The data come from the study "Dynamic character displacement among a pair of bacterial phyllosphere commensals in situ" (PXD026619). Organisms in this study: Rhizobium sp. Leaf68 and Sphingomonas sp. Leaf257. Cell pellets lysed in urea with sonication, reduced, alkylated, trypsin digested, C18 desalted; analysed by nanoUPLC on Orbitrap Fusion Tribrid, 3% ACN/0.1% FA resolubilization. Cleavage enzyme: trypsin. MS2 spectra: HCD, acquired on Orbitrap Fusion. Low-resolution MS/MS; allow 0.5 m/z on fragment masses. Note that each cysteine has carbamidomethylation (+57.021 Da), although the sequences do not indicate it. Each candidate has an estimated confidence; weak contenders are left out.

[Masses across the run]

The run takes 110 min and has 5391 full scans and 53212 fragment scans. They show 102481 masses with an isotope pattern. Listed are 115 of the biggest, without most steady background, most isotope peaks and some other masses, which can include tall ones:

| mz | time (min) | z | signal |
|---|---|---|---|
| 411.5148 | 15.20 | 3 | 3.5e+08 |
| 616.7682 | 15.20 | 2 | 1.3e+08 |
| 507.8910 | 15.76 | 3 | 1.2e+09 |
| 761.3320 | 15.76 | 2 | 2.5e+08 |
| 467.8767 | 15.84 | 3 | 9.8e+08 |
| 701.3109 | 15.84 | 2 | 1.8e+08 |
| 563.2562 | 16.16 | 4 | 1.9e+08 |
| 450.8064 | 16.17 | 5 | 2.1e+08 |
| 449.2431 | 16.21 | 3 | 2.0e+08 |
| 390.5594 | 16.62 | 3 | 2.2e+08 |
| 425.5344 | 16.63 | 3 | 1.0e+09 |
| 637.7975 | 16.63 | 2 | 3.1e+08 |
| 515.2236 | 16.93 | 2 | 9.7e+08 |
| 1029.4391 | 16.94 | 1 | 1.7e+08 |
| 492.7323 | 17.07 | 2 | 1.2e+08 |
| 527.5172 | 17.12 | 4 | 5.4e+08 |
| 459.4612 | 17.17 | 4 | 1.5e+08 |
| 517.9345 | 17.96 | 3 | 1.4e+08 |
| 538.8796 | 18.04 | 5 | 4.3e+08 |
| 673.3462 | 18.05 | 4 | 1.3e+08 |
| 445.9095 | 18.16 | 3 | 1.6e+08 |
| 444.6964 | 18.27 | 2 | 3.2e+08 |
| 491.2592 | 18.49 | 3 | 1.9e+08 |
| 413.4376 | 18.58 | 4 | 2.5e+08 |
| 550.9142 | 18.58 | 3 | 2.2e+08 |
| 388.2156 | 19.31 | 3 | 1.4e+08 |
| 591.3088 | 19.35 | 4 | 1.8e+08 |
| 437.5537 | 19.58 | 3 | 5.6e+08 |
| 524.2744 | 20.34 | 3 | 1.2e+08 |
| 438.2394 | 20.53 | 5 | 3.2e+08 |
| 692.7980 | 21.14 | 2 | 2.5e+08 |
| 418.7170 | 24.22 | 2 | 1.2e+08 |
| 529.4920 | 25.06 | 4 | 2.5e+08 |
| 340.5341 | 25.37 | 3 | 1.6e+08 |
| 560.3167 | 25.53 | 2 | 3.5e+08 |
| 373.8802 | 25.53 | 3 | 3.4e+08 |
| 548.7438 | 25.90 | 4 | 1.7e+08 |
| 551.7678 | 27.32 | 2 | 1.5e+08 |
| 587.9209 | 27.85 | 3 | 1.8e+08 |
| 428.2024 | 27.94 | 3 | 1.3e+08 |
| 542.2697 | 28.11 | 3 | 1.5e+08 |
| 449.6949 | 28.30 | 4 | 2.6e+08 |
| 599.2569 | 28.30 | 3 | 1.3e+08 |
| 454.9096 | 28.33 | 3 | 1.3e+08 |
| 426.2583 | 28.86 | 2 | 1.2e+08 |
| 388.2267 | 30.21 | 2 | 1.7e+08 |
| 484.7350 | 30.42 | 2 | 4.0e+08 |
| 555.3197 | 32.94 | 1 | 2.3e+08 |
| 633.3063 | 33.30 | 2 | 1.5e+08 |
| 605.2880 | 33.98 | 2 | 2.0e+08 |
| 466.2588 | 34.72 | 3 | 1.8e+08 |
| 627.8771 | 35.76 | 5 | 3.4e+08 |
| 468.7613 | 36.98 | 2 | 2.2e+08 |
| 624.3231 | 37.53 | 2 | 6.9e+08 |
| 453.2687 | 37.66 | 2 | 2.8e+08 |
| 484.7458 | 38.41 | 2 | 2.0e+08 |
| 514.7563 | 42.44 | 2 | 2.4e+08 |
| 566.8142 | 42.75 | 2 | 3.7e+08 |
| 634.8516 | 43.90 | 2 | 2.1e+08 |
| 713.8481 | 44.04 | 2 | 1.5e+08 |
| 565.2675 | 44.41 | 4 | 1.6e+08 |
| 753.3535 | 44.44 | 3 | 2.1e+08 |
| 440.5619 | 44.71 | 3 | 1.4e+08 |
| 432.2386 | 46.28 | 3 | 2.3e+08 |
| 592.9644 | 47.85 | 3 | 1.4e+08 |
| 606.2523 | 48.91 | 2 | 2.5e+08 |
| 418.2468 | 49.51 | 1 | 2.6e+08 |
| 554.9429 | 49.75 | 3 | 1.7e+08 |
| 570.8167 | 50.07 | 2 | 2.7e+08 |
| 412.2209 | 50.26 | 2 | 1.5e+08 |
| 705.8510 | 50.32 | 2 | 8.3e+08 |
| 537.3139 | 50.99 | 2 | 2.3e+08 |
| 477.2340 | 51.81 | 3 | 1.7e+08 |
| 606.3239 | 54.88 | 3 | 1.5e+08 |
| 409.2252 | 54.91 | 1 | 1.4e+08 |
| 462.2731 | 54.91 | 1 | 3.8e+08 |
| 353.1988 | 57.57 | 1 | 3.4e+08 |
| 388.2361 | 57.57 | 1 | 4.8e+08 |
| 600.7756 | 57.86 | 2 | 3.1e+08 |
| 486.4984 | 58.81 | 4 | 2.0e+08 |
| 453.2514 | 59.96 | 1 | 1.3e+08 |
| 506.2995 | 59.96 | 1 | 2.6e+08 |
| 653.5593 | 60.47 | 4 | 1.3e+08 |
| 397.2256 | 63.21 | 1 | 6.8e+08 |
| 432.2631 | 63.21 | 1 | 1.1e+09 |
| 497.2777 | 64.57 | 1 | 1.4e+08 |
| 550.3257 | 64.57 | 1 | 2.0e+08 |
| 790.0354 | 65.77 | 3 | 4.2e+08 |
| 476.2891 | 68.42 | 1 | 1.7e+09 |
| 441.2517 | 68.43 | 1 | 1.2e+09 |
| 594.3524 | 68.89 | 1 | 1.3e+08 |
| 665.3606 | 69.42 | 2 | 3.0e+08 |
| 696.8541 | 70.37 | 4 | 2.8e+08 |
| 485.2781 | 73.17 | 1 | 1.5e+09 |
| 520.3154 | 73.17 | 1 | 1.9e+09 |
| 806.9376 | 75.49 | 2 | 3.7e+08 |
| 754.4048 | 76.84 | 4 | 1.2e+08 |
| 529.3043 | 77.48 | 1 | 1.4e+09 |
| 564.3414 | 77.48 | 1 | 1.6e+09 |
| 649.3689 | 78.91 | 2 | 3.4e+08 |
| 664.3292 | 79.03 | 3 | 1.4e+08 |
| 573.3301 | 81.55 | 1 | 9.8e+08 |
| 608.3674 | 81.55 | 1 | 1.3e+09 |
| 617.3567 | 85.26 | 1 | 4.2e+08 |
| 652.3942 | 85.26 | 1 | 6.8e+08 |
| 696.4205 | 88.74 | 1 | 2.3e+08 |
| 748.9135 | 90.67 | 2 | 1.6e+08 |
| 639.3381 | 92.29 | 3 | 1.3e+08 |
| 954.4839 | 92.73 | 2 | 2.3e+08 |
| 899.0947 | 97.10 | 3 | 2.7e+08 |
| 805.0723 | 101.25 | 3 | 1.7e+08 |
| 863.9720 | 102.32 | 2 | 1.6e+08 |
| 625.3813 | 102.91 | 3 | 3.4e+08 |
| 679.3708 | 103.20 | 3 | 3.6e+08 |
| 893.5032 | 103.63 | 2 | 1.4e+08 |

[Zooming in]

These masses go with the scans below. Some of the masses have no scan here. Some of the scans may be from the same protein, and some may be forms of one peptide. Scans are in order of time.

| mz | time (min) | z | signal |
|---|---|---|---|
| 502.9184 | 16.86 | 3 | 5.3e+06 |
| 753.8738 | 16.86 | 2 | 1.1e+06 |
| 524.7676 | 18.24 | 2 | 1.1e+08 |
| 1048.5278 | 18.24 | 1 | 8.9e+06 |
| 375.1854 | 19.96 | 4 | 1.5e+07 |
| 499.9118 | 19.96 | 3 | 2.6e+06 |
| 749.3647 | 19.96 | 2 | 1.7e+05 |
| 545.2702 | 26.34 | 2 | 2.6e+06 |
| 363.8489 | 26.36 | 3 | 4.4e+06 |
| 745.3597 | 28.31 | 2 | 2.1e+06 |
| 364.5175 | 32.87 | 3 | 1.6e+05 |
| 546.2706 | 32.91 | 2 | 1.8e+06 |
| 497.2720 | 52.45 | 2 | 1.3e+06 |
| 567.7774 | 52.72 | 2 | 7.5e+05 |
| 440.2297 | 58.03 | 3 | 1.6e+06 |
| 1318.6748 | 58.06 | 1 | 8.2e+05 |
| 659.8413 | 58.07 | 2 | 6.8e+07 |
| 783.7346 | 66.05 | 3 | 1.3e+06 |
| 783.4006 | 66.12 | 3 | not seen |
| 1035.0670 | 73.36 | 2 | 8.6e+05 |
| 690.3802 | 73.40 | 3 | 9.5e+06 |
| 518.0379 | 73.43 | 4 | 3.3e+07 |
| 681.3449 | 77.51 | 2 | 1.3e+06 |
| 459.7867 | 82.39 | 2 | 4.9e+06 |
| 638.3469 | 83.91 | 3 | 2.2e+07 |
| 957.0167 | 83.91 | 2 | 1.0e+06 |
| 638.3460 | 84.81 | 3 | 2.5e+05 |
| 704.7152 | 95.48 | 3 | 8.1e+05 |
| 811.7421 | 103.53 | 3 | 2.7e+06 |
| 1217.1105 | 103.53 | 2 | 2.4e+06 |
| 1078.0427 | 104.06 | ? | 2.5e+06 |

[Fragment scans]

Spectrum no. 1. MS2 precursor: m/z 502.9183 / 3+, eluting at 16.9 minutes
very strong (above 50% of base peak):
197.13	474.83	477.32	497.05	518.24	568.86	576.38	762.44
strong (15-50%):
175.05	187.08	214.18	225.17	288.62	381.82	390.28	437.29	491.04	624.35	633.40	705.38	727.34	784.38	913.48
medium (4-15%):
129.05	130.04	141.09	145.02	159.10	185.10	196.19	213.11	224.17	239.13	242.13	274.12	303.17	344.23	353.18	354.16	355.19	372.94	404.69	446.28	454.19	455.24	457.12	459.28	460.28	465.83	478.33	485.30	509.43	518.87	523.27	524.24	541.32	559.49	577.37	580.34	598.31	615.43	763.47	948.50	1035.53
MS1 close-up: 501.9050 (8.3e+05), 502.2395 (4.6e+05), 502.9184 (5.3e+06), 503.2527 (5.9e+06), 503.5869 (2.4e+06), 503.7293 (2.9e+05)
Candidate: QLETSGEGEVSSKR
Conf.: secure, 99%
Alternatives: none
From: Transcriptional repressor NrdR (nrdR, A0ABU5LMC3, Sphingomonas sanguinis)
Interpreted peaks: 175.05 [y(1)+]; 214.18 [a(2)+]; 224.17 [b(2)-H2O+]; 225.17 [b(2)-NH3+]; 239.13 [y(4)++]; 242.13 [b(2)+]; 288.62 [y(5)++]; 303.17 [y(2)+]; 353.18 [b(3)-H2O+ or y(6)++]; 354.16 [b(3)-NH3+]; 381.82 [y(7)++]; 390.28 [y(3)+]; 437.29 [y(8)-H2O++]; 446.28 [y(8)++]; 459.28 [y(4)-H2O+]; 474.83 [y(9)++]; 477.32 [y(4)+]; 478.33 [y(4)+ iso1]; 497.05 [p-H2O+++]; 509.43 [y(10)-H2O++]; 518.24 [y(10)++]; 541.32 [b(5)-H2O+]; 568.86 [y(11)++]; 576.38 [y(5)+]; 577.37 [y(5)+ iso1]; 598.31 [b(6)-H2O+]; 624.35 [y(12)-H2O++]; 633.40 [y(12)++]; 705.38 [y(6)+]; 727.34 [b(7)-H2O+]; 762.44 [y(7)+]; 763.47 [y(7)+ iso1]; 784.38 [b(8)-H2O+]; 948.50 [y(9)+]; 1035.53 [y(10)+]

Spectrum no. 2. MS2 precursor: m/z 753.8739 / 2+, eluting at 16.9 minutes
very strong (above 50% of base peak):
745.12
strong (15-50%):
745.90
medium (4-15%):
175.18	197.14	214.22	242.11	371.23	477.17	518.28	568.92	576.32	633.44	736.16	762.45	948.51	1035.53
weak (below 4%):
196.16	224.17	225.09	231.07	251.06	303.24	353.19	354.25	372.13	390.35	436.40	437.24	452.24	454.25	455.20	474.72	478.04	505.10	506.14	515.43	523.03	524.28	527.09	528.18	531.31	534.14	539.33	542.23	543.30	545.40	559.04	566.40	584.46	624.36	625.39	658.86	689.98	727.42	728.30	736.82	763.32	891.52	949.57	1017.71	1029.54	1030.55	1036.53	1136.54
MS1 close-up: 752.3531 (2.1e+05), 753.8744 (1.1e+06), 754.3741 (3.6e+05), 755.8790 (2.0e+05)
Same neutral mass as scan 1, at another charge and at about the same time. Shared peaks include that scan's y(5)+, y(7)+, y(9)+, y(9)++, y(10)+, y(10)++, y(11)++ and y(12)++.
Candidate: QLETSGEGEVSSKR
Conf.: secure, 99%
Alternatives: none
From: Transcriptional repressor NrdR (nrdR, A0ABU5LMC3, Sphingomonas sanguinis)
Interpreted peaks: 175.18 [y(1)+]; 214.22 [a(2)+]; 224.17 [b(2)-H2O+]; 242.11 [b(2)+]; 303.24 [y(2)+]; 353.19 [b(3)-H2O+]; 354.25 [b(3)-NH3+]; 371.23 [b(3)+]; 372.13 [b(3)+ iso1]; 455.20 [b(4)-NH3+]; 474.72 [y(9)++]; 477.17 [y(4)+]; 478.04 [y(4)+ iso1]; 518.28 [y(10)++]; 531.31 [a(5)+]; 542.23 [b(5)-NH3+]; 568.92 [y(11)++]; 576.32 [y(5)+]; 633.44 [y(12)++]; 689.98 [y(13)++]; 727.42 [b(7)-H2O+]; 745.12 [p-H2O++]; 762.45 [y(7)+]; 763.32 [y(7)+ iso1]; 891.52 [y(8)+]; 948.51 [y(9)+]; 949.57 [y(9)+ iso1]; 1035.53 [y(10)+]; 1036.53 [y(10)+ iso1]; 1136.54 [y(11)+]

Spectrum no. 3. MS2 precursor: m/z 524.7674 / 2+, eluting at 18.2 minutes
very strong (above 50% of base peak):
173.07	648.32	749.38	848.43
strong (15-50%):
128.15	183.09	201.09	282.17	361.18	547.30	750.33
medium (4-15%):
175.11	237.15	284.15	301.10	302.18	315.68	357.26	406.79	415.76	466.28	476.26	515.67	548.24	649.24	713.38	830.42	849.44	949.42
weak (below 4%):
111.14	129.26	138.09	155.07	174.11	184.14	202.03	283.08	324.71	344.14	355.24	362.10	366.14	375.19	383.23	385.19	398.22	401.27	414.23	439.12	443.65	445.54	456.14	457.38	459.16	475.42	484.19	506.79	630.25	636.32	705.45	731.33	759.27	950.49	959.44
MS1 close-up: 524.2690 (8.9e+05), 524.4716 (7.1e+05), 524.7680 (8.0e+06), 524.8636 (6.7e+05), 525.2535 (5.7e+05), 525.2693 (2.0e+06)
Candidate: VTVTTADGER
Conf.: secure, 99%
Alternatives: none
From: D-3-phosphoglycerate dehydrogenase (serA, A0ABU5LMQ7, Sphingomonas sanguinis)
Interpreted peaks: 173.07 [a(2)+]; 175.11 [y(1)+]; 183.09 [b(2)-H2O+]; 201.09 [b(2)+]; 282.17 [b(3)-H2O+]; 344.14 [y(3)-NH3+]; 361.18 [y(3)+]; 362.10 [y(3)+ iso1]; 375.19 [y(7)++]; 383.23 [b(4)-H2O+]; 401.27 [b(4)+]; 459.16 [y(4)-NH3+]; 466.28 [y(9)-H2O++]; 476.26 [y(4)+]; 547.30 [y(5)+]; 548.24 [y(5)+ iso1]; 630.25 [y(6)-H2O+]; 648.32 [y(6)+]; 649.24 [y(6)+ iso1]; 731.33 [y(7)-H2O+]; 749.38 [y(7)+]; 750.33 [y(7)+ iso1]; 830.42 [y(8)-H2O+]; 848.43 [y(8)+]; 849.44 [y(8)+ iso1]; 949.42 [y(9)+]; 950.49 [y(9)+ iso1]

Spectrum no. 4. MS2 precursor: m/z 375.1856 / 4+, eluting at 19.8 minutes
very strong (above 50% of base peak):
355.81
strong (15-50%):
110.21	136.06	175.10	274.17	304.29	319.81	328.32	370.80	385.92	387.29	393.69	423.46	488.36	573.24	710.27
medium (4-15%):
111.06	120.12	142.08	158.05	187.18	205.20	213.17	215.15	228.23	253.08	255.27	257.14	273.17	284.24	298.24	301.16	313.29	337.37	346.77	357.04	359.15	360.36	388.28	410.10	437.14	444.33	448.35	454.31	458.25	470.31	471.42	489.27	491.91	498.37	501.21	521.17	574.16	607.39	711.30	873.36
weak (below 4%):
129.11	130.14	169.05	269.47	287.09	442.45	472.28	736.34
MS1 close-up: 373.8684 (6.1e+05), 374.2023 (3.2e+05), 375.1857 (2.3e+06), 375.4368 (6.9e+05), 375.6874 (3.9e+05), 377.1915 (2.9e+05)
Candidate: HDREGDYHTLVR
Conf.: secure, 99%
Alternatives: none
From: D-3-phosphoglycerate dehydrogenase (serA, A0ABU5LMQ7, Sphingomonas sanguinis)
Interpreted peaks: 110.21 [imm H]; 136.06 [imm Y]; 158.05 [y(1)-NH3+]; 175.10 [y(1)+]; 253.08 [b(2)+]; 257.14 [y(2)-NH3+]; 274.17 [y(2)+]; 355.81 [b(6)++]; 370.80 [p-H2O++++]; 385.92 [y(6)-H2O++]; 387.29 [y(3)+]; 388.28 [y(3)+ iso1]; 437.14 [b(7)++]; 470.31 [y(4)-H2O+]; 488.36 [y(4)+]; 489.27 [y(4)+ iso1]; 521.17 [b(4)-NH3+]; 607.39 [y(5)-H2O+]; 710.27 [b(6)+]; 711.30 [b(6)+ iso1]; 873.36 [b(7)+]

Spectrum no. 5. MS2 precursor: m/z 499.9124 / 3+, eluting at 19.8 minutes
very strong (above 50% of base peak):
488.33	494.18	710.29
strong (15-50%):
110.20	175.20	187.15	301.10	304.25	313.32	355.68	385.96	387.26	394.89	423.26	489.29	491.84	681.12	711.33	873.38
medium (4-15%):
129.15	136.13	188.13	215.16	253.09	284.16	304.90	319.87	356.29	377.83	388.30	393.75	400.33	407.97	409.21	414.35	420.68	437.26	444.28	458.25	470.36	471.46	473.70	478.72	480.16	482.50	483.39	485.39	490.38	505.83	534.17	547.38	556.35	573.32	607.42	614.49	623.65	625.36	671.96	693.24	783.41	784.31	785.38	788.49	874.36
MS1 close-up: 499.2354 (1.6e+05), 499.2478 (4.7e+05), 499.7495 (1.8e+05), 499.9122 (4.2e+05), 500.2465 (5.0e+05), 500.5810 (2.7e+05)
The same neutral mass as scan 4, at another charge and at about the same time. The peaks in common include that scan's b(2)+, b(6)+, b(6)++, b(7)+, b(7)++, y(1)+, y(3)+ and y(4)+.
Candidate: HDREGDYHTLVR
Conf.: secure, 99%
Alternatives: none
From: D-3-phosphoglycerate dehydrogenase (serA, A0ABU5LMQ7, Sphingomonas sanguinis)
Interpreted peaks: 136.13 [imm Y]; 175.20 [y(1)+]; 253.09 [b(2)+]; 313.32 [y(5)++]; 355.68 [b(6)++]; 387.26 [y(3)+]; 388.30 [y(3)+ iso1]; 394.89 [y(6)++]; 437.26 [b(7)++]; 470.36 [y(4)-H2O+]; 488.33 [y(4)+]; 489.29 [y(4)+ iso1]; 494.18 [p-H2O+++]; 505.83 [b(8)++]; 547.38 [b(9)-H2O++]; 556.35 [b(9)++]; 607.42 [y(5)-H2O+]; 614.49 [y(10)-H2O++]; 623.65 [y(10)++]; 625.36 [y(5)+]; 671.96 [y(11)-H2O++]; 681.12 [y(11)++]; 693.24 [b(6)-NH3+]; 710.29 [b(6)+]; 711.33 [b(6)+ iso1]; 788.49 [y(6)+]; 873.38 [b(7)+]; 874.36 [b(7)+ iso1]

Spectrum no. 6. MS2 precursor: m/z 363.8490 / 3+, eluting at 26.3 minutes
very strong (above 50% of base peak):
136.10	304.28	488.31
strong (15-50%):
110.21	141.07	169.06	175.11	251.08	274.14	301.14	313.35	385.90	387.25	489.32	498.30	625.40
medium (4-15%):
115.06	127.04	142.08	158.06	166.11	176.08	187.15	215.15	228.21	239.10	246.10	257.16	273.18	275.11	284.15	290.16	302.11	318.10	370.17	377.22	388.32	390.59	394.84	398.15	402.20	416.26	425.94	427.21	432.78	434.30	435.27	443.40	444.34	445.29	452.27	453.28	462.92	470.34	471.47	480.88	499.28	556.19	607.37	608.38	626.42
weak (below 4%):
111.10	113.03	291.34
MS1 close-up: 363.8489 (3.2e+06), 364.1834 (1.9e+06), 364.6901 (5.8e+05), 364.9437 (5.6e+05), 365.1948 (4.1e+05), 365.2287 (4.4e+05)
Relative to scan 4, the neutral mass is about 408.19 Da lighter. Recurring here: scan 4's y(1)+, y(2)+, y(3)+ and y(4)+.
Candidate: EGDYHTLVR
Conf.: secure, 99%
Alternatives: none
From: D-3-phosphoglycerate dehydrogenase (serA, A0ABU5LMQ7, Sphingomonas sanguinis)
Interpreted peaks: 110.21 [imm H]; 136.10 [imm Y]; 158.06 [y(1)-NH3+]; 169.06 [b(2)-H2O+]; 175.11 [y(1)+]; 187.15 [b(2)+]; 257.16 [y(2)-NH3+]; 274.14 [y(2)+]; 284.15 [b(3)-H2O+]; 304.28 [y(5)-H2O++]; 313.35 [y(5)++]; 385.90 [y(6)-H2O++]; 387.25 [y(3)+]; 388.32 [y(3)+ iso1]; 394.84 [y(6)++]; 452.27 [y(7)++]; 470.34 [y(4)-H2O+]; 480.88 [y(8)++]; 488.31 [y(4)+]; 489.32 [y(4)+ iso1]; 607.37 [y(5)-H2O+]; 625.40 [y(5)+]; 626.42 [y(5)+ iso1]

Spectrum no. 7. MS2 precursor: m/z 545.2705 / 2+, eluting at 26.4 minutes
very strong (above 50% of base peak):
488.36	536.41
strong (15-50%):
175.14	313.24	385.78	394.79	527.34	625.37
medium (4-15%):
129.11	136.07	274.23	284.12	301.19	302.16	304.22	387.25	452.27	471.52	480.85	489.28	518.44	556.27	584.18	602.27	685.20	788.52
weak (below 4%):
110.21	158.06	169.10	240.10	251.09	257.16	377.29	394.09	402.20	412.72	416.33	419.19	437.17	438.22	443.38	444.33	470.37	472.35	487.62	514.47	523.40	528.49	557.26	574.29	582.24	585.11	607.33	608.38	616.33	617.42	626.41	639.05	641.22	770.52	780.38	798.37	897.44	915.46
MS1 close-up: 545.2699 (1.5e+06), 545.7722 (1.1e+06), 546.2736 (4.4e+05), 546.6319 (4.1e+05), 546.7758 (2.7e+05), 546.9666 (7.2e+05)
The same neutral mass as scan 6, in a different charge state and at about the same time. The peaks in common include that scan's y(1)+, y(3)+, y(4)+, y(5)+, y(5)++, y(6)++, y(7)++ and y(8)++.
Candidate: EGDYHTLVR
Conf.: secure, 99%
Alternatives: none
From: D-3-phosphoglycerate dehydrogenase (serA, A0ABU5LMQ7, Sphingomonas sanguinis)
Interpreted peaks: 110.21 [imm H]; 136.07 [imm Y]; 169.10 [b(2)-H2O+]; 175.14 [y(1)+]; 257.16 [y(2)-NH3+]; 284.12 [b(3)-H2O+]; 302.16 [b(3)+]; 304.22 [y(5)-H2O++]; 313.24 [y(5)++]; 385.78 [y(6)-H2O++]; 387.25 [y(3)+]; 394.79 [y(6)++]; 437.17 [a(4)+]; 452.27 [y(7)++]; 470.37 [y(4)-H2O+]; 480.85 [y(8)++]; 488.36 [y(4)+]; 489.28 [y(4)+ iso1]; 536.41 [p-H2O++]; 574.29 [a(5)+]; 584.18 [b(5)-H2O+]; 585.11 [b(5)-H2O+ iso1]; 602.27 [b(5)+]; 607.33 [y(5)-H2O+]; 625.37 [y(5)+]; 626.41 [y(5)+ iso1]; 685.20 [b(6)-H2O+]; 770.52 [y(6)-H2O+]; 788.52 [y(6)+]; 798.37 [b(7)-H2O+]; 897.44 [b(8)-H2O+]; 915.46 [b(8)+]

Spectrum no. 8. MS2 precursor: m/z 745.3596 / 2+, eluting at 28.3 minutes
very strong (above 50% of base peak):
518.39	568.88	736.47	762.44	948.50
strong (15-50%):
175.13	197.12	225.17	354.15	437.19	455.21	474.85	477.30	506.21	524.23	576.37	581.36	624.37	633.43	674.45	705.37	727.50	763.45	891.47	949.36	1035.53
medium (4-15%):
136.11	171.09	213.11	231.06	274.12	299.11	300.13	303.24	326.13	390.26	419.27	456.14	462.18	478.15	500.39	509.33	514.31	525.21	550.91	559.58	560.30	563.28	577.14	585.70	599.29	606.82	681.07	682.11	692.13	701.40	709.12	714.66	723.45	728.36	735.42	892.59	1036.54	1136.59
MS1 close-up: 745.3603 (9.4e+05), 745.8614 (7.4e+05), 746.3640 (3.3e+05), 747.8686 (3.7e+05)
Relative to scan 1, the neutral mass is about 17.03 Da lighter. The peaks in common include that scan's y(6)+, y(7)+, y(9)+, y(9)++, y(10)+, y(10)++, y(11)++ and y(12)++. Shifted by that mass: that scan's b(2)+ to 225.17.
Candidate: [Gln->pyro-Glu]-QLETSGEGEVSSKR
Conf.: secure, 99%
Alternatives: none
From: Transcriptional repressor NrdR (nrdR, A0ABU5LMC3, Sphingomonas sanguinis)
Interpreted peaks: 175.13 [y(1)+]; 197.12 [a(2)+]; 225.17 [b(2)+]; 303.24 [y(2)+]; 326.13 [a(3)+]; 354.15 [b(3)+]; 390.26 [y(3)+]; 437.19 [b(4)-H2O+]; 455.21 [b(4)+]; 456.14 [b(4)+ iso1]; 474.85 [y(9)++]; 477.30 [y(4)+]; 478.15 [y(4)+ iso1]; 514.31 [a(5)+]; 518.39 [y(10)++]; 524.23 [b(5)-H2O+]; 568.88 [y(11)++]; 576.37 [y(5)+]; 581.36 [b(6)-H2O+]; 599.29 [b(6)+]; 633.43 [y(12)++]; 705.37 [y(6)+]; 736.47 [p-H2O++]; 762.44 [y(7)+]; 763.45 [y(7)+ iso1]; 891.47 [y(8)+]; 892.59 [y(8)+ iso1]; 948.50 [y(9)+]; 949.36 [y(9)+ iso1]; 1035.53 [y(10)+]; 1036.54 [y(10)+ iso1]; 1136.59 [y(11)+]

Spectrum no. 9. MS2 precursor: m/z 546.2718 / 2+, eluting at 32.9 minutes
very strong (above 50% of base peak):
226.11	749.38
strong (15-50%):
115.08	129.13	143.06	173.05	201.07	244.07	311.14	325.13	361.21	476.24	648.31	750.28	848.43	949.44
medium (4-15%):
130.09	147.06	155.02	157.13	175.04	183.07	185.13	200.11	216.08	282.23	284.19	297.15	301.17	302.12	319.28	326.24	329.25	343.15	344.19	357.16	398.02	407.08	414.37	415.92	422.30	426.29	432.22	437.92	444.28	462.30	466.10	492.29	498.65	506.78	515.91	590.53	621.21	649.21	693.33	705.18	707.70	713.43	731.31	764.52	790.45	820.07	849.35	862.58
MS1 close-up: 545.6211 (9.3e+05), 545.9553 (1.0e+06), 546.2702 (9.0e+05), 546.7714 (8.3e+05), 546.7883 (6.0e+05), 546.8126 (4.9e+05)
Against scan 3, this peptide measures about 43.01 Da heavier. Shared peaks include that scan's y(1)+, y(3)+, y(4)+, y(6)+, y(7)+, y(8)+ and y(9)+. Shifted by that mass: that scan's b(2)+ to 244.07, b(4)+ to 444.28.
Candidate: [Carbamyl]-VTVTTADGER
Conf.: probable, 90%
Alternatives: none
From: D-3-phosphoglycerate dehydrogenase (serA, A0ABU5LMQ7, Sphingomonas sanguinis)
Interpreted peaks: 115.08 [a(1)+]; 143.06 [b(1)+]; 157.13 [y(1)-H2O+]; 175.04 [y(1)+]; 216.08 [a(2)+]; 226.11 [b(2)-H2O+]; 244.07 [b(2)+]; 325.13 [b(3)-H2O+ or y(6)++]; 343.15 [b(3)+ or y(3)-H2O+]; 361.21 [y(3)+]; 426.29 [b(4)-H2O+]; 444.28 [b(4)+]; 476.24 [y(4)+]; 648.31 [y(6)+]; 649.21 [y(6)+ iso1]; 713.43 [b(7)-H2O+]; 749.38 [y(7)+]; 750.28 [y(7)+ iso1]; 848.43 [y(8)+]; 849.35 [y(8)+ iso1]; 949.44 [y(9)+]

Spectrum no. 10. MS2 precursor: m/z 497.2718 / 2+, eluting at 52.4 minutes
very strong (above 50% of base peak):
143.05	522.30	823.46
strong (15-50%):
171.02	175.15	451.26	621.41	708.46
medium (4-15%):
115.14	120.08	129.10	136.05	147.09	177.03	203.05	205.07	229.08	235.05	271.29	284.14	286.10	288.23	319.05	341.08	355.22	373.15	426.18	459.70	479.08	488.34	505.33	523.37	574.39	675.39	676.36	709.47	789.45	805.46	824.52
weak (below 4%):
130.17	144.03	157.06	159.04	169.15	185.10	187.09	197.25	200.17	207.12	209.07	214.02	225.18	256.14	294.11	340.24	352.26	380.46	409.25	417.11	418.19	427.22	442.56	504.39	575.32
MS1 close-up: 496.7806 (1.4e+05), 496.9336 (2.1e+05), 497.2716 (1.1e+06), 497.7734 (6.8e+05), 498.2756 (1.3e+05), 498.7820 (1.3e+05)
Candidate: GLDSVAYIR
Conf.: secure, 99%
Alternatives: none
From: Transcriptional repressor NrdR (nrdR, A0ABU5LMC3, Sphingomonas sanguinis)
Interpreted peaks: 136.05 [imm Y]; 143.05 [a(2)+]; 171.02 [b(2)+]; 175.15 [y(1)+]; 286.10 [b(3)+]; 288.23 [y(2)+]; 355.22 [b(4)-H2O+]; 373.15 [b(4)+]; 451.26 [y(3)+]; 488.34 [p-H2O++]; 505.33 [y(4)-NH3+]; 522.30 [y(4)+]; 523.37 [y(4)+ iso1]; 621.41 [y(5)+]; 708.46 [y(6)+]; 709.47 [y(6)+ iso1]; 805.46 [y(7)-H2O+]; 823.46 [y(7)+]; 824.52 [y(7)+ iso1]

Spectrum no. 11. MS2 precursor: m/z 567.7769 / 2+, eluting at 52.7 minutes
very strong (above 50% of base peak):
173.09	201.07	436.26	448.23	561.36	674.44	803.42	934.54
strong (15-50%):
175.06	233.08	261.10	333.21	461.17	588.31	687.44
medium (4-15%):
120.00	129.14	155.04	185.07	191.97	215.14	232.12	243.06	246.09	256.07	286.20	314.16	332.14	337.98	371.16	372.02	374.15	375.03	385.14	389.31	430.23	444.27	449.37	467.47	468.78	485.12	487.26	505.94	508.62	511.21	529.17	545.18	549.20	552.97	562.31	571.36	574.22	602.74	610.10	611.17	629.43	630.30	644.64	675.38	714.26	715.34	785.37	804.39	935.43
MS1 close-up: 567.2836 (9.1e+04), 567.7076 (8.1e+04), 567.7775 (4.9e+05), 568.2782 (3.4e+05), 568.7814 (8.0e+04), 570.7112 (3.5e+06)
Candidate: AEMELLDSAR
Conf.: secure, 99%
Alternatives: none
From: SapC family protein (N4G62_06855, A0ABU5LP84, Sphingomonas sanguinis)
Interpreted peaks: 173.09 [a(2)+]; 175.06 [y(1)+]; 201.07 [b(2)+]; 246.09 [y(2)+]; 314.16 [b(3)-H2O+]; 332.14 [b(3)+]; 333.21 [y(3)+]; 430.23 [y(4)-H2O+]; 448.23 [y(4)+]; 449.37 [y(4)+ iso1]; 461.17 [b(4)+]; 561.36 [y(5)+]; 562.31 [y(5)+ iso1]; 574.22 [b(5)+]; 674.44 [y(6)+]; 675.38 [y(6)+ iso1]; 687.44 [b(6)+]; 803.42 [y(7)+]; 804.39 [y(7)+ iso1]; 934.54 [y(8)+]; 935.43 [y(8)+ iso1]

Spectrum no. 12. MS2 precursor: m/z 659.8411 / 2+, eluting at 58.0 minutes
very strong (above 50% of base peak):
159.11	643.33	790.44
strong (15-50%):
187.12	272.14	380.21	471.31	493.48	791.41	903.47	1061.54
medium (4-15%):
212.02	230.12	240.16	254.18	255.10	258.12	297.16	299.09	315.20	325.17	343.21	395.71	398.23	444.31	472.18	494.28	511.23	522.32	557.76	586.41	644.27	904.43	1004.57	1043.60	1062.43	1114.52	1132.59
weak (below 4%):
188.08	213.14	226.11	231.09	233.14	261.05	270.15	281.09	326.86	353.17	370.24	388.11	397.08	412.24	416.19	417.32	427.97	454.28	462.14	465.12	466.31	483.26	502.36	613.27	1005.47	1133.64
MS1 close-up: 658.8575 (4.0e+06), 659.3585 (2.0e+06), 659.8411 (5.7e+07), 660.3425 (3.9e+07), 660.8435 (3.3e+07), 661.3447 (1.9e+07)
Candidate: SVAGTLFGDQAPR
Conf.: secure, 99%
Alternatives: none
From: D-3-phosphoglycerate dehydrogenase (serA, A0ABU5LMQ7, Sphingomonas sanguinis)
Interpreted peaks: 159.11 [a(2)+]; 187.12 [b(2)+]; 230.12 [a(3)+]; 240.16 [b(3)-H2O+]; 254.18 [y(2)-H2O+]; 255.10 [y(2)-NH3+]; 258.12 [b(3)+]; 272.14 [y(2)+]; 297.16 [b(4)-H2O+]; 315.20 [b(4)+]; 325.17 [y(3)-H2O+]; 343.21 [y(3)+]; 395.71 [y(7)++]; 398.23 [b(5)-H2O+]; 416.19 [b(5)+]; 454.28 [y(4)-NH3+]; 471.31 [y(4)+]; 472.18 [y(4)+ iso1]; 511.23 [b(6)-H2O+]; 522.32 [y(10)-H2O++]; 586.41 [y(5)+]; 643.33 [y(6)+]; 644.27 [y(6)+ iso1]; 790.44 [y(7)+]; 791.41 [y(7)+ iso1]; 903.47 [y(8)+]; 904.43 [y(8)+ iso1]; 1004.57 [y(9)+]; 1005.47 [y(9)+ iso1]; 1043.60 [y(10)-H2O+]; 1061.54 [y(10)+]; 1062.43 [y(10)+ iso1]; 1114.52 [y(11)-H2O+]; 1132.59 [y(11)+]; 1133.64 [y(11)+ iso1]

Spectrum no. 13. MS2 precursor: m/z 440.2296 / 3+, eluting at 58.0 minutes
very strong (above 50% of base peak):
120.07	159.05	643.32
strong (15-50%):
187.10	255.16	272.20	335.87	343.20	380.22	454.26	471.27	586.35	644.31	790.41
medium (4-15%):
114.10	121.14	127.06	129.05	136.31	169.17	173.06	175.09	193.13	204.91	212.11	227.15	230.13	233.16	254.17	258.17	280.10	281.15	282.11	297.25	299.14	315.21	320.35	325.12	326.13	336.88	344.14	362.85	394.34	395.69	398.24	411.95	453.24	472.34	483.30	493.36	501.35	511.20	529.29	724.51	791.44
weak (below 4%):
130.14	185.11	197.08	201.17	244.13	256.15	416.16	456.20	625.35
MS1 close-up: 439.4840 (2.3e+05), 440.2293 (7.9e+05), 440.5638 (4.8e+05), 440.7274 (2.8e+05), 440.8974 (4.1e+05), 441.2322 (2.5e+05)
Same neutral mass as scan 12, in a different charge state and at about the same time. Shared peaks include that scan's b(4)+, y(2)+, y(3)+, y(4)+, y(5)+, y(6)+, y(7)+ and y(7)++.
Candidate: SVAGTLFGDQAPR
Conf.: secure, 99%
Alternatives: none
From: D-3-phosphoglycerate dehydrogenase (serA, A0ABU5LMQ7, Sphingomonas sanguinis)
Interpreted peaks: 120.07 [imm F]; 159.05 [a(2)+]; 175.09 [y(1)+]; 187.10 [b(2)+]; 230.13 [a(3)+]; 254.17 [y(2)-H2O+]; 255.16 [y(2)-NH3+]; 258.17 [b(3)+]; 272.20 [y(2)+]; 297.25 [b(4)-H2O+]; 315.21 [b(4)+]; 343.20 [y(3)+]; 395.69 [y(7)++]; 398.24 [b(5)-H2O+]; 453.24 [y(4)-H2O+]; 454.26 [y(4)-NH3+]; 471.27 [y(4)+]; 472.34 [y(4)+ iso1]; 529.29 [b(6)+]; 586.35 [y(5)+]; 625.35 [y(6)-H2O+]; 643.32 [y(6)+]; 644.31 [y(6)+ iso1]; 790.41 [y(7)+]; 791.44 [y(7)+ iso1]

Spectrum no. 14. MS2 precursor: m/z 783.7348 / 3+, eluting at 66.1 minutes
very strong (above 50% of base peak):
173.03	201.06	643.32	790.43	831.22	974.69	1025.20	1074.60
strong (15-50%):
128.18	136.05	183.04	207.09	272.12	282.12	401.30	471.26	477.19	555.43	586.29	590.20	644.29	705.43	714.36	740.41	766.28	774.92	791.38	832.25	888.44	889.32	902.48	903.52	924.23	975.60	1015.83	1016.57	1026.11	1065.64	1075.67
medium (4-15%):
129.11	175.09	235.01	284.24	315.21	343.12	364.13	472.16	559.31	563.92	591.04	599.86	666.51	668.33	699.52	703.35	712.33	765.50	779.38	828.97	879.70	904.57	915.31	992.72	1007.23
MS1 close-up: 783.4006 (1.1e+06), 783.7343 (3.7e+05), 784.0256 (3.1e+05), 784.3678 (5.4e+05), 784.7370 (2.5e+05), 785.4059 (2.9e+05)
Candidate: VTVTTADGERSVAGTLFGDQAPR selected as M+1
Conf.: secure, 99%
Alternatives: none
From: D-3-phosphoglycerate dehydrogenase (serA, A0ABU5LMQ7, Sphingomonas sanguinis)
Interpreted peaks: 173.03 [a(2)+]; 175.09 [y(1)+]; 201.06 [b(2)+]; 272.12 [y(2)+]; 343.12 [y(3)+]; 401.30 [b(4)+]; 471.26 [y(4)+]; 472.16 [y(4)+ iso1]; 559.31 [b(11)++]; 586.29 [y(5)+]; 599.86 [b(12)-H2O++]; 643.32 [y(6)+]; 714.36 [b(15)-H2O++]; 790.43 [y(7)+]; 791.38 [y(7)+ iso1]; 831.22 [y(16)++]; 888.44 [y(17)++]; 924.23 [y(18)++]; 974.69 [y(19)++]; 1025.20 [y(20)++]; 1065.64 [y(21)-H2O++]; 1074.60 [y(21)++]

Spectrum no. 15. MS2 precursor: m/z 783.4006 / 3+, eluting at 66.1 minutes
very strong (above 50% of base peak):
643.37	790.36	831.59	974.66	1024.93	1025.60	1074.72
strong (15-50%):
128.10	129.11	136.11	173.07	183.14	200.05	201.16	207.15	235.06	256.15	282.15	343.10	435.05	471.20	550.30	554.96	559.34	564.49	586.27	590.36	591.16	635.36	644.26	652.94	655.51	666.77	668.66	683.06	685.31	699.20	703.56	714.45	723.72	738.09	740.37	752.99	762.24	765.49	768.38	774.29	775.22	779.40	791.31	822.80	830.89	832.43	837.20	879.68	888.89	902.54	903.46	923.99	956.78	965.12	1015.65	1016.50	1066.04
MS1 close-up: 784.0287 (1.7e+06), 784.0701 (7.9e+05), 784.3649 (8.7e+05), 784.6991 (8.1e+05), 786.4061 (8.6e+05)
Relative to scan 12, the neutral mass is about 1029.51 Da heavier. The peaks in common include scan 12's y(3)+, y(4)+, y(5)+, y(6)+, y(7)+ and y(8)+.
Candidate: VTVTTADGERSVAGTLFGDQAPR
Conf.: secure, 99%
Alternatives: none
From: D-3-phosphoglycerate dehydrogenase (serA, A0ABU5LMQ7, Sphingomonas sanguinis)
Interpreted peaks: 173.07 [a(2)+]; 183.14 [b(2)-H2O+]; 201.16 [b(2)+]; 282.15 [b(3)-H2O+]; 343.10 [y(3)+]; 471.20 [y(4)+]; 550.30 [b(11)-H2O++]; 559.34 [b(11)++]; 586.27 [y(5)+]; 635.36 [b(13)-H2O++]; 643.37 [y(6)+]; 644.26 [y(6)+ iso1]; 714.45 [b(15)-H2O++]; 738.09 [y(14)++]; 790.36 [y(7)+]; 791.31 [y(7)+ iso1]; 830.89 [y(16)++]; 888.89 [y(17)++]; 903.46 [y(8)+]; 923.99 [y(18)++]; 974.66 [y(19)++]; 1024.93 [y(20)++]; 1074.72 [y(21)++]

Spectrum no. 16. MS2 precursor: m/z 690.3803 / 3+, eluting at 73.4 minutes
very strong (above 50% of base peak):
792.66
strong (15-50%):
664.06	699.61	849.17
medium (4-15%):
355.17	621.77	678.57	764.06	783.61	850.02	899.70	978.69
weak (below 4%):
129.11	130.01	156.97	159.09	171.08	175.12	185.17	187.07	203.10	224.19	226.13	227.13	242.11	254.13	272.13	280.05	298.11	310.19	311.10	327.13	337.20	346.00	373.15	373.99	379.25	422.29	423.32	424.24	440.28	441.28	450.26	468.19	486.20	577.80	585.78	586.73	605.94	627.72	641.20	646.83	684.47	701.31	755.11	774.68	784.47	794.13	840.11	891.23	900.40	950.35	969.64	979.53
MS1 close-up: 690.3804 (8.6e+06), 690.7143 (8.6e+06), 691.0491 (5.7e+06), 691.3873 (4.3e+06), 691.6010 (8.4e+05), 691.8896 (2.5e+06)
Candidate: LGTTLGEAGVNIGTFHLGRR
Conf.: secure, 99%
Alternatives: none
From: D-3-phosphoglycerate dehydrogenase (serA, A0ABU5LMQ7, Sphingomonas sanguinis)
Interpreted peaks: 175.12 [y(1)+]; 254.13 [b(3)-H2O+]; 272.13 [b(3)+]; 355.17 [b(4)-H2O+]; 450.26 [b(10)++]; 585.78 [y(10)++]; 664.06 [y(12)++]; 684.47 [p-H2O+++]; 699.61 [y(13)++]; 755.11 [y(14)-H2O++]; 764.06 [y(14)++]; 792.66 [y(15)++]; 840.11 [y(16)-H2O++]; 849.17 [y(16)++]; 899.70 [y(17)++]; 950.35 [y(18)++]; 978.69 [y(19)++]

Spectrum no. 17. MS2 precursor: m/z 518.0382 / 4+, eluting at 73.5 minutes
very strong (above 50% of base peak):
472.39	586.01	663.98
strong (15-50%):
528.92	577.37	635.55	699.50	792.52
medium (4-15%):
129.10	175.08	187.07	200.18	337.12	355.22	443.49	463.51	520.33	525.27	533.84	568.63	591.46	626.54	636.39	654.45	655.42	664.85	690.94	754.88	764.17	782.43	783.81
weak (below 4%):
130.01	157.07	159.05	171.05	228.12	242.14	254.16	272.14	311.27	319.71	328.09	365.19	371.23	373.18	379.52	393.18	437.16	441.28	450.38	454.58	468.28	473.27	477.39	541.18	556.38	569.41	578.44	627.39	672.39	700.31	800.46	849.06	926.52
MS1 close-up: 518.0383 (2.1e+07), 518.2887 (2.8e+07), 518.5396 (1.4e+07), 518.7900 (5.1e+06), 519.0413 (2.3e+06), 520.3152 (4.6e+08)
Same neutral mass as scan 16, in a different charge state and at about the same time. The peaks in common include scan 16's b(3)+, y(1)+, y(10)++, y(12)++, y(13)++, y(14)++, y(15)++ and y(16)++.
Candidate: LGTTLGEAGVNIGTFHLGRR
Conf.: secure, 99%
Alternatives: none
From: D-3-phosphoglycerate dehydrogenase (serA, A0ABU5LMQ7, Sphingomonas sanguinis)
Interpreted peaks: 171.05 [b(2)+]; 175.08 [y(1)+]; 187.07 [b(4)++]; 254.16 [b(3)-H2O+]; 272.14 [b(3)+]; 355.22 [b(4)-H2O+]; 373.18 [b(4)+]; 468.28 [b(5)-H2O+]; 472.39 [y(8)++]; 525.27 [b(6)-H2O+]; 528.92 [y(9)++ or y(15)+++]; 586.01 [y(10)++]; 635.55 [y(11)++]; 663.98 [y(12)++]; 672.39 [b(7)+]; 699.50 [y(13)++]; 764.17 [y(14)++]; 782.43 [b(9)-H2O+]; 792.52 [y(15)++]; 800.46 [b(9)+]; 849.06 [y(16)++]

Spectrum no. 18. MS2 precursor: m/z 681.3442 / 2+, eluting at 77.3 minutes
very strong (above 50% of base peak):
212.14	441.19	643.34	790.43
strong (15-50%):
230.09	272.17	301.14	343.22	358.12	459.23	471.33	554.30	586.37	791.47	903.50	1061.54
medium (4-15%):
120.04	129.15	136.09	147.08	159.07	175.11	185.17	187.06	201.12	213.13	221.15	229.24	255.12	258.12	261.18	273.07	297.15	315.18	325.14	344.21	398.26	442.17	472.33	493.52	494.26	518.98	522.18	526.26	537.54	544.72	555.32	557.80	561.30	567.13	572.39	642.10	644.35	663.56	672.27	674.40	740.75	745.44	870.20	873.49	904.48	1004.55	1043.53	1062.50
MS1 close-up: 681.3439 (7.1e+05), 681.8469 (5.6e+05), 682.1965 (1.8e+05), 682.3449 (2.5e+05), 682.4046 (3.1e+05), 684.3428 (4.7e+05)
Against scan 12, this peptide measures about 43.01 Da heavier. Shared peaks include that scan's y(3)+, y(4)+, y(5)+, y(6)+, y(7)+, y(8)+, y(9)+ and y(10)+. Moved by the same mass: scan 12's b(2)+ to 230.09, b(3)+ to 301.14, b(4)+ to 358.12, b(5)+ to 459.23.
Candidate: [Carbamyl]-SVAGTLFGDQAPR
Conf.: probable, 90%
Alternatives: none
From: D-3-phosphoglycerate dehydrogenase (serA, A0ABU5LMQ7, Sphingomonas sanguinis)
Interpreted peaks: 120.04 [imm F]; 175.11 [y(1)+]; 212.14 [b(2)-H2O+]; 230.09 [b(2)+]; 255.12 [y(2)-NH3+]; 272.17 [y(2)+]; 301.14 [b(3)+]; 325.14 [y(3)-H2O+]; 343.22 [y(3)+]; 358.12 [b(4)+]; 441.19 [b(5)-H2O+]; 442.17 [b(5)-H2O+ iso1]; 459.23 [b(5)+]; 471.33 [y(4)+]; 472.33 [y(4)+ iso1]; 554.30 [b(6)-H2O+]; 555.32 [b(6)-H2O+ iso1]; 557.80 [y(11)-H2O++]; 572.39 [b(6)+]; 586.37 [y(5)+]; 643.34 [y(6)+]; 644.35 [y(6)+ iso1]; 790.43 [y(7)+]; 791.47 [y(7)+ iso1]; 873.49 [b(9)-H2O+]; 903.50 [y(8)+]; 904.48 [y(8)+ iso1]; 1004.55 [y(9)+]; 1043.53 [y(10)-H2O+]; 1061.54 [y(10)+]

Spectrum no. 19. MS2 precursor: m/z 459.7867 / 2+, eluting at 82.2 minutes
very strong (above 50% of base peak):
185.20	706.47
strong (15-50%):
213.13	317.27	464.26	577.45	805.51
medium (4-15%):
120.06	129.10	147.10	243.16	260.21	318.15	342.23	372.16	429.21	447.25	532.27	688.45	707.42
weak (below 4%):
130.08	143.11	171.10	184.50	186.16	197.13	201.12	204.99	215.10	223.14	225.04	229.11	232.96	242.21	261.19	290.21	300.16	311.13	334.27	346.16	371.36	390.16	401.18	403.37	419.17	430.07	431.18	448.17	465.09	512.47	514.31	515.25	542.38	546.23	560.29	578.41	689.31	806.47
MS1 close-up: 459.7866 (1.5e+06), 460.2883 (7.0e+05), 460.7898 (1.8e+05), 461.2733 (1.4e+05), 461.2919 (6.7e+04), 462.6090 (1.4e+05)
Candidate: LVELFGIK
Conf.: secure, 99%
Alternatives: none
From: D-3-phosphoglycerate dehydrogenase (serA, A0ABU5LMQ7, Sphingomonas sanguinis)
Interpreted peaks: 120.06 [imm F]; 129.10 [y(1)-H2O+]; 147.10 [y(1)+]; 185.20 [a(2)+]; 213.13 [b(2)+]; 243.16 [y(2)-NH3+]; 260.21 [y(2)+]; 317.27 [y(3)+]; 342.23 [b(3)+]; 403.37 [y(7)++]; 447.25 [y(4)-NH3+]; 448.17 [y(4)-NH3+ iso1]; 464.26 [y(4)+]; 465.09 [y(4)+ iso1]; 560.29 [y(5)-NH3+]; 577.45 [y(5)+]; 578.41 [y(5)+ iso1]; 688.45 [y(6)-H2O+]; 706.47 [y(6)+]; 707.42 [y(6)+ iso1]; 805.51 [y(7)+]; 806.47 [y(7)+ iso1]

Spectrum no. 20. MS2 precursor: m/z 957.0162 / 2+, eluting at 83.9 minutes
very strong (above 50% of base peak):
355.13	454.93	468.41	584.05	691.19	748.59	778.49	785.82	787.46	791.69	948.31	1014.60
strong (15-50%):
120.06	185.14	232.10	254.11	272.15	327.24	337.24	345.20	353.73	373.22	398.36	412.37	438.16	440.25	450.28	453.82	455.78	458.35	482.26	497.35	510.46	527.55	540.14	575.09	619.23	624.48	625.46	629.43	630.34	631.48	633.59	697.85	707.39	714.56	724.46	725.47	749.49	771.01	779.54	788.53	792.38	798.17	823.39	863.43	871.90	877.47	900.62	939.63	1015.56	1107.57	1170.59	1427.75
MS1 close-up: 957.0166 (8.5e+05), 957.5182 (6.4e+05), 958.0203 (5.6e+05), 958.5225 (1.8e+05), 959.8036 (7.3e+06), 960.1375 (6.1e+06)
Against scan 16, the neutral mass is about 156.10 Da lighter. The peaks in common include scan 16's b(3)+. Moved by the same mass, divided by the ion's charge: that scan's y(15)++ to 714.56 (y(14)++ here), y(16)++ to 771.01 (y(15)++ here), y(18)++ to 871.90 (y(17)++ here).
Candidate: LGTTLGEAGVNIGTFHLGR
Conf.: secure, 99%
Alternatives: none
From: D-3-phosphoglycerate dehydrogenase (serA, A0ABU5LMQ7, Sphingomonas sanguinis)
Interpreted peaks: 120.06 [imm F]; 232.10 [y(2)+]; 254.11 [b(3)-H2O+]; 272.15 [b(3)+]; 327.24 [y(3)-H2O+]; 345.20 [y(3)+]; 355.13 [b(4)-H2O+]; 373.22 [b(4)+]; 458.35 [a(5)+]; 482.26 [y(4)+]; 629.43 [y(5)+]; 714.56 [y(14)++]; 725.47 [b(8)-H2O+]; 771.01 [y(15)++]; 787.46 [y(7)+]; 788.53 [y(7)+ iso1]; 871.90 [y(17)++]; 900.62 [y(8)+ or y(18)++]; 948.31 [p-H2O++]; 1014.60 [y(9)+]; 1015.56 [y(9)+ iso1]; 1170.59 [y(11)+]; 1427.75 [y(14)+]

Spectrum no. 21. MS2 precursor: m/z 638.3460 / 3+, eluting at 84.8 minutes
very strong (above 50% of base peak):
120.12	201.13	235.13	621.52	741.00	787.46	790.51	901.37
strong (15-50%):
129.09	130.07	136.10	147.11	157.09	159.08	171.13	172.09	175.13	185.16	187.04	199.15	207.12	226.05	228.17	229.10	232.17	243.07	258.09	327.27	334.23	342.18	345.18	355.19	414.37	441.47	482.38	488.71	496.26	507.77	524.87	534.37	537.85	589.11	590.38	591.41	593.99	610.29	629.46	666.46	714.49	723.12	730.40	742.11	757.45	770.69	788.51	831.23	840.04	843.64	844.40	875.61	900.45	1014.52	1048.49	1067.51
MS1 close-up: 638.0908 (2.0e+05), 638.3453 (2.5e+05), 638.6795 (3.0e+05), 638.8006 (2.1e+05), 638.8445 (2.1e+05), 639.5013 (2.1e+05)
The same neutral mass as scan 20, in a different charge state. Shared peaks include that scan's y(2)+, y(3)+, y(4)+, y(5)+, y(7)+, y(9)+ and y(14)++.
Candidate: LGTTLGEAGVNIGTFHLGR
Conf.: secure, 99%
Alternatives: none
From: D-3-phosphoglycerate dehydrogenase (serA, A0ABU5LMQ7, Sphingomonas sanguinis)
Interpreted peaks: 120.12 [imm F]; 157.09 [y(1)-H2O+]; 171.13 [b(2)+]; 175.13 [y(1)+]; 232.17 [y(2)+]; 327.27 [y(3)-H2O+]; 345.18 [y(3)+]; 441.47 [b(10)-H2O++]; 482.38 [y(4)+]; 621.52 [y(12)++]; 629.46 [y(5)+]; 714.49 [y(14)++]; 730.40 [y(6)+]; 787.46 [y(7)+]; 788.51 [y(7)+ iso1]; 900.45 [y(8)+ or y(18)++]; 1014.52 [y(9)+]

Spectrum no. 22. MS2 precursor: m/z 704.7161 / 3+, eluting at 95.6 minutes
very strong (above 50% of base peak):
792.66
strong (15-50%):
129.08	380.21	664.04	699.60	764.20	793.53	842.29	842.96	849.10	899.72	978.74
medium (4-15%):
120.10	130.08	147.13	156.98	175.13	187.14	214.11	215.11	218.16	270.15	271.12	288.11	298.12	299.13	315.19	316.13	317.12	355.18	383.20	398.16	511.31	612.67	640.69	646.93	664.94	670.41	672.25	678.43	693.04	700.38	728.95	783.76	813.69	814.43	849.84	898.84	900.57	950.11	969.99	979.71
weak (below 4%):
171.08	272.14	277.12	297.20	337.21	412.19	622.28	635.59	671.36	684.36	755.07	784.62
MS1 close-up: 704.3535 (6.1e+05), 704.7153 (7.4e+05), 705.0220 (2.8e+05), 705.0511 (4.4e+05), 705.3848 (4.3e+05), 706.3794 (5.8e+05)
Against scan 17, the neutral mass is about 43.00 Da heavier. Shared peaks include scan 17's y(1)+, y(11)++, y(12)++, y(13)++, y(14)++, y(15)++ and y(16)++. Shifted by that mass: that scan's b(2)+ to 214.11, b(3)+ to 315.19.
Candidate: [Carbamyl]-LGTTLGEAGVNIGTFHLGRR
Conf.: probable, 85%
Alternatives: something unlisted [outside chance, 15%]
From: D-3-phosphoglycerate dehydrogenase (serA, A0ABU5LMQ7, Sphingomonas sanguinis)
Interpreted peaks: 120.10 [imm F]; 129.08 [a(1)+]; 156.98 [b(1)+ or y(1)-H2O+]; 175.13 [y(1)+]; 214.11 [b(2)+]; 297.20 [b(3)-H2O+]; 298.12 [b(3)-NH3+]; 315.19 [b(3)+]; 398.16 [b(4)-H2O+]; 511.31 [b(5)-H2O+]; 635.59 [y(11)++]; 664.04 [y(12)++]; 699.60 [y(13)++]; 764.20 [y(14)++]; 792.66 [y(15)++]; 849.10 [y(16)++]; 899.72 [y(17)++]; 950.11 [y(18)++]; 978.74 [y(19)++]

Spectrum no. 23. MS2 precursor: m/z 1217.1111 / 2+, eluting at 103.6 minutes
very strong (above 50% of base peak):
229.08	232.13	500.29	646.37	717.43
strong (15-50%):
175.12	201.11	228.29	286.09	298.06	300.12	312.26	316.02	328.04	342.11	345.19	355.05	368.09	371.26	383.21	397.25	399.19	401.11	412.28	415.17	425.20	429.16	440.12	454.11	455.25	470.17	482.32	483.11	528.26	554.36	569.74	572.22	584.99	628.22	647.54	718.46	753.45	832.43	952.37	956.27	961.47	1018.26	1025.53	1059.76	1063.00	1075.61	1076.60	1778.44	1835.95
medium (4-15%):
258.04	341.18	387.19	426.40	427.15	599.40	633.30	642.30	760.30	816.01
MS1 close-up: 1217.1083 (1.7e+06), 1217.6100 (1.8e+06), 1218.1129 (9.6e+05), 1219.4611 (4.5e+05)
Candidate: VEADLAGPMLYVVNEDAPGFIGR
Conf.: secure, 99%
Alternatives: none
From: D-3-phosphoglycerate dehydrogenase (serA, A0ABU5LMQ7, Sphingomonas sanguinis)
Interpreted peaks: 175.12 [y(1)+]; 201.11 [a(2)+]; 229.08 [b(2)+]; 232.13 [y(2)+]; 300.12 [b(3)+]; 345.19 [y(3)+]; 387.19 [a(4)+]; 397.25 [b(4)-H2O+]; 415.17 [b(4)+]; 500.29 [a(5)+]; 528.26 [b(5)+]; 599.40 [b(6)+]; 646.37 [y(6)+]; 647.54 [y(6)+ iso1]; 717.43 [y(7)+]; 718.46 [y(7)+ iso1]; 753.45 [b(8)+]; 832.43 [y(8)+]; 961.47 [y(9)+]; 1075.61 [y(10)+]; 1076.60 [y(10)+ iso1]

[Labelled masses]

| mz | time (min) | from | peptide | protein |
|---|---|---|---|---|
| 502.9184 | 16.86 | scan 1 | QLETSGEGEVSSKR | nrdR |
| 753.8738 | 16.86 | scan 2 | QLETSGEGEVSSKR | nrdR |
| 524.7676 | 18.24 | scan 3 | VTVTTADGER | serA |
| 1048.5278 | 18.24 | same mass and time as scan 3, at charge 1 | VTVTTADGER | serA |
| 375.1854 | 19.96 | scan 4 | HDREGDYHTLVR | serA |
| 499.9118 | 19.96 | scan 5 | HDREGDYHTLVR | serA |
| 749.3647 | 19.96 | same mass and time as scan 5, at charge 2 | HDREGDYHTLVR | serA |
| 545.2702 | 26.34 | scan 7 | EGDYHTLVR | serA |
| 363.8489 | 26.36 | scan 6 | EGDYHTLVR | serA |
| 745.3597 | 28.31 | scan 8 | [Gln->pyro-Glu]-QLETSGEGEVSSKR | nrdR |
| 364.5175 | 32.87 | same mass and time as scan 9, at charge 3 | [Carbamyl]-VTVTTADGER | serA |
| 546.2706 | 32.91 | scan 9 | [Carbamyl]-VTVTTADGER | serA |
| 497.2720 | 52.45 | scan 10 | GLDSVAYIR | nrdR |
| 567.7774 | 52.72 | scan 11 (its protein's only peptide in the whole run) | AEMELLDSAR | SapC family protein (A0ABU5LP84) (rests on one peptide) |
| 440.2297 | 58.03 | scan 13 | SVAGTLFGDQAPR | serA |
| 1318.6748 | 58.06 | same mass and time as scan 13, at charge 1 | SVAGTLFGDQAPR | serA |
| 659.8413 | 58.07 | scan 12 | SVAGTLFGDQAPR | serA |
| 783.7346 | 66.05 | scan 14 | VTVTTADGERSVAGTLFGDQAPR selected as M+1 | serA |
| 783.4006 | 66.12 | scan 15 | VTVTTADGERSVAGTLFGDQAPR | serA |
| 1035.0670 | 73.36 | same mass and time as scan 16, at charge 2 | LGTTLGEAGVNIGTFHLGRR | serA |
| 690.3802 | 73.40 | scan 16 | LGTTLGEAGVNIGTFHLGRR | serA |
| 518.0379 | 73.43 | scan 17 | LGTTLGEAGVNIGTFHLGRR | serA |
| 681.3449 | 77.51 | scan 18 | [Carbamyl]-SVAGTLFGDQAPR | serA |
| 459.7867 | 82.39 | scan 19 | LVELFGIK | serA |
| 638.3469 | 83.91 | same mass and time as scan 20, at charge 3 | LGTTLGEAGVNIGTFHLGR | serA |
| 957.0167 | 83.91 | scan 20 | LGTTLGEAGVNIGTFHLGR | serA |
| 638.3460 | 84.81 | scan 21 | LGTTLGEAGVNIGTFHLGR | serA |
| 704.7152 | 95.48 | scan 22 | [Carbamyl]-LGTTLGEAGVNIGTFHLGRR | serA |
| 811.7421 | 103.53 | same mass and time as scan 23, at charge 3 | VEADLAGPMLYVVNEDAPGFIGR | serA |
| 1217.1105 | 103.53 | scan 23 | VEADLAGPMLYVVNEDAPGFIGR | serA |
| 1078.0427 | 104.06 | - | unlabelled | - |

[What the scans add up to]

- Scans 1, 2, 8 and 10: 2 peptides of Transcriptional repressor NrdR (nrdR, A0ABU5LMC3, Sphingomonas sanguinis). These scans cover residues 94-107 and 118-126 of its 155 residues.
- Scans 3, 4, 5, 6, 7, 9, 12, 13, 14, 15, 16, 17, 18, 19, 20, 21, 22 and 23: 9 peptides of D-3-phosphoglycerate dehydrogenase (serA, A0ABU5LMQ7, Sphingomonas sanguinis). These scans cover residues 402-487 of its 525 residues.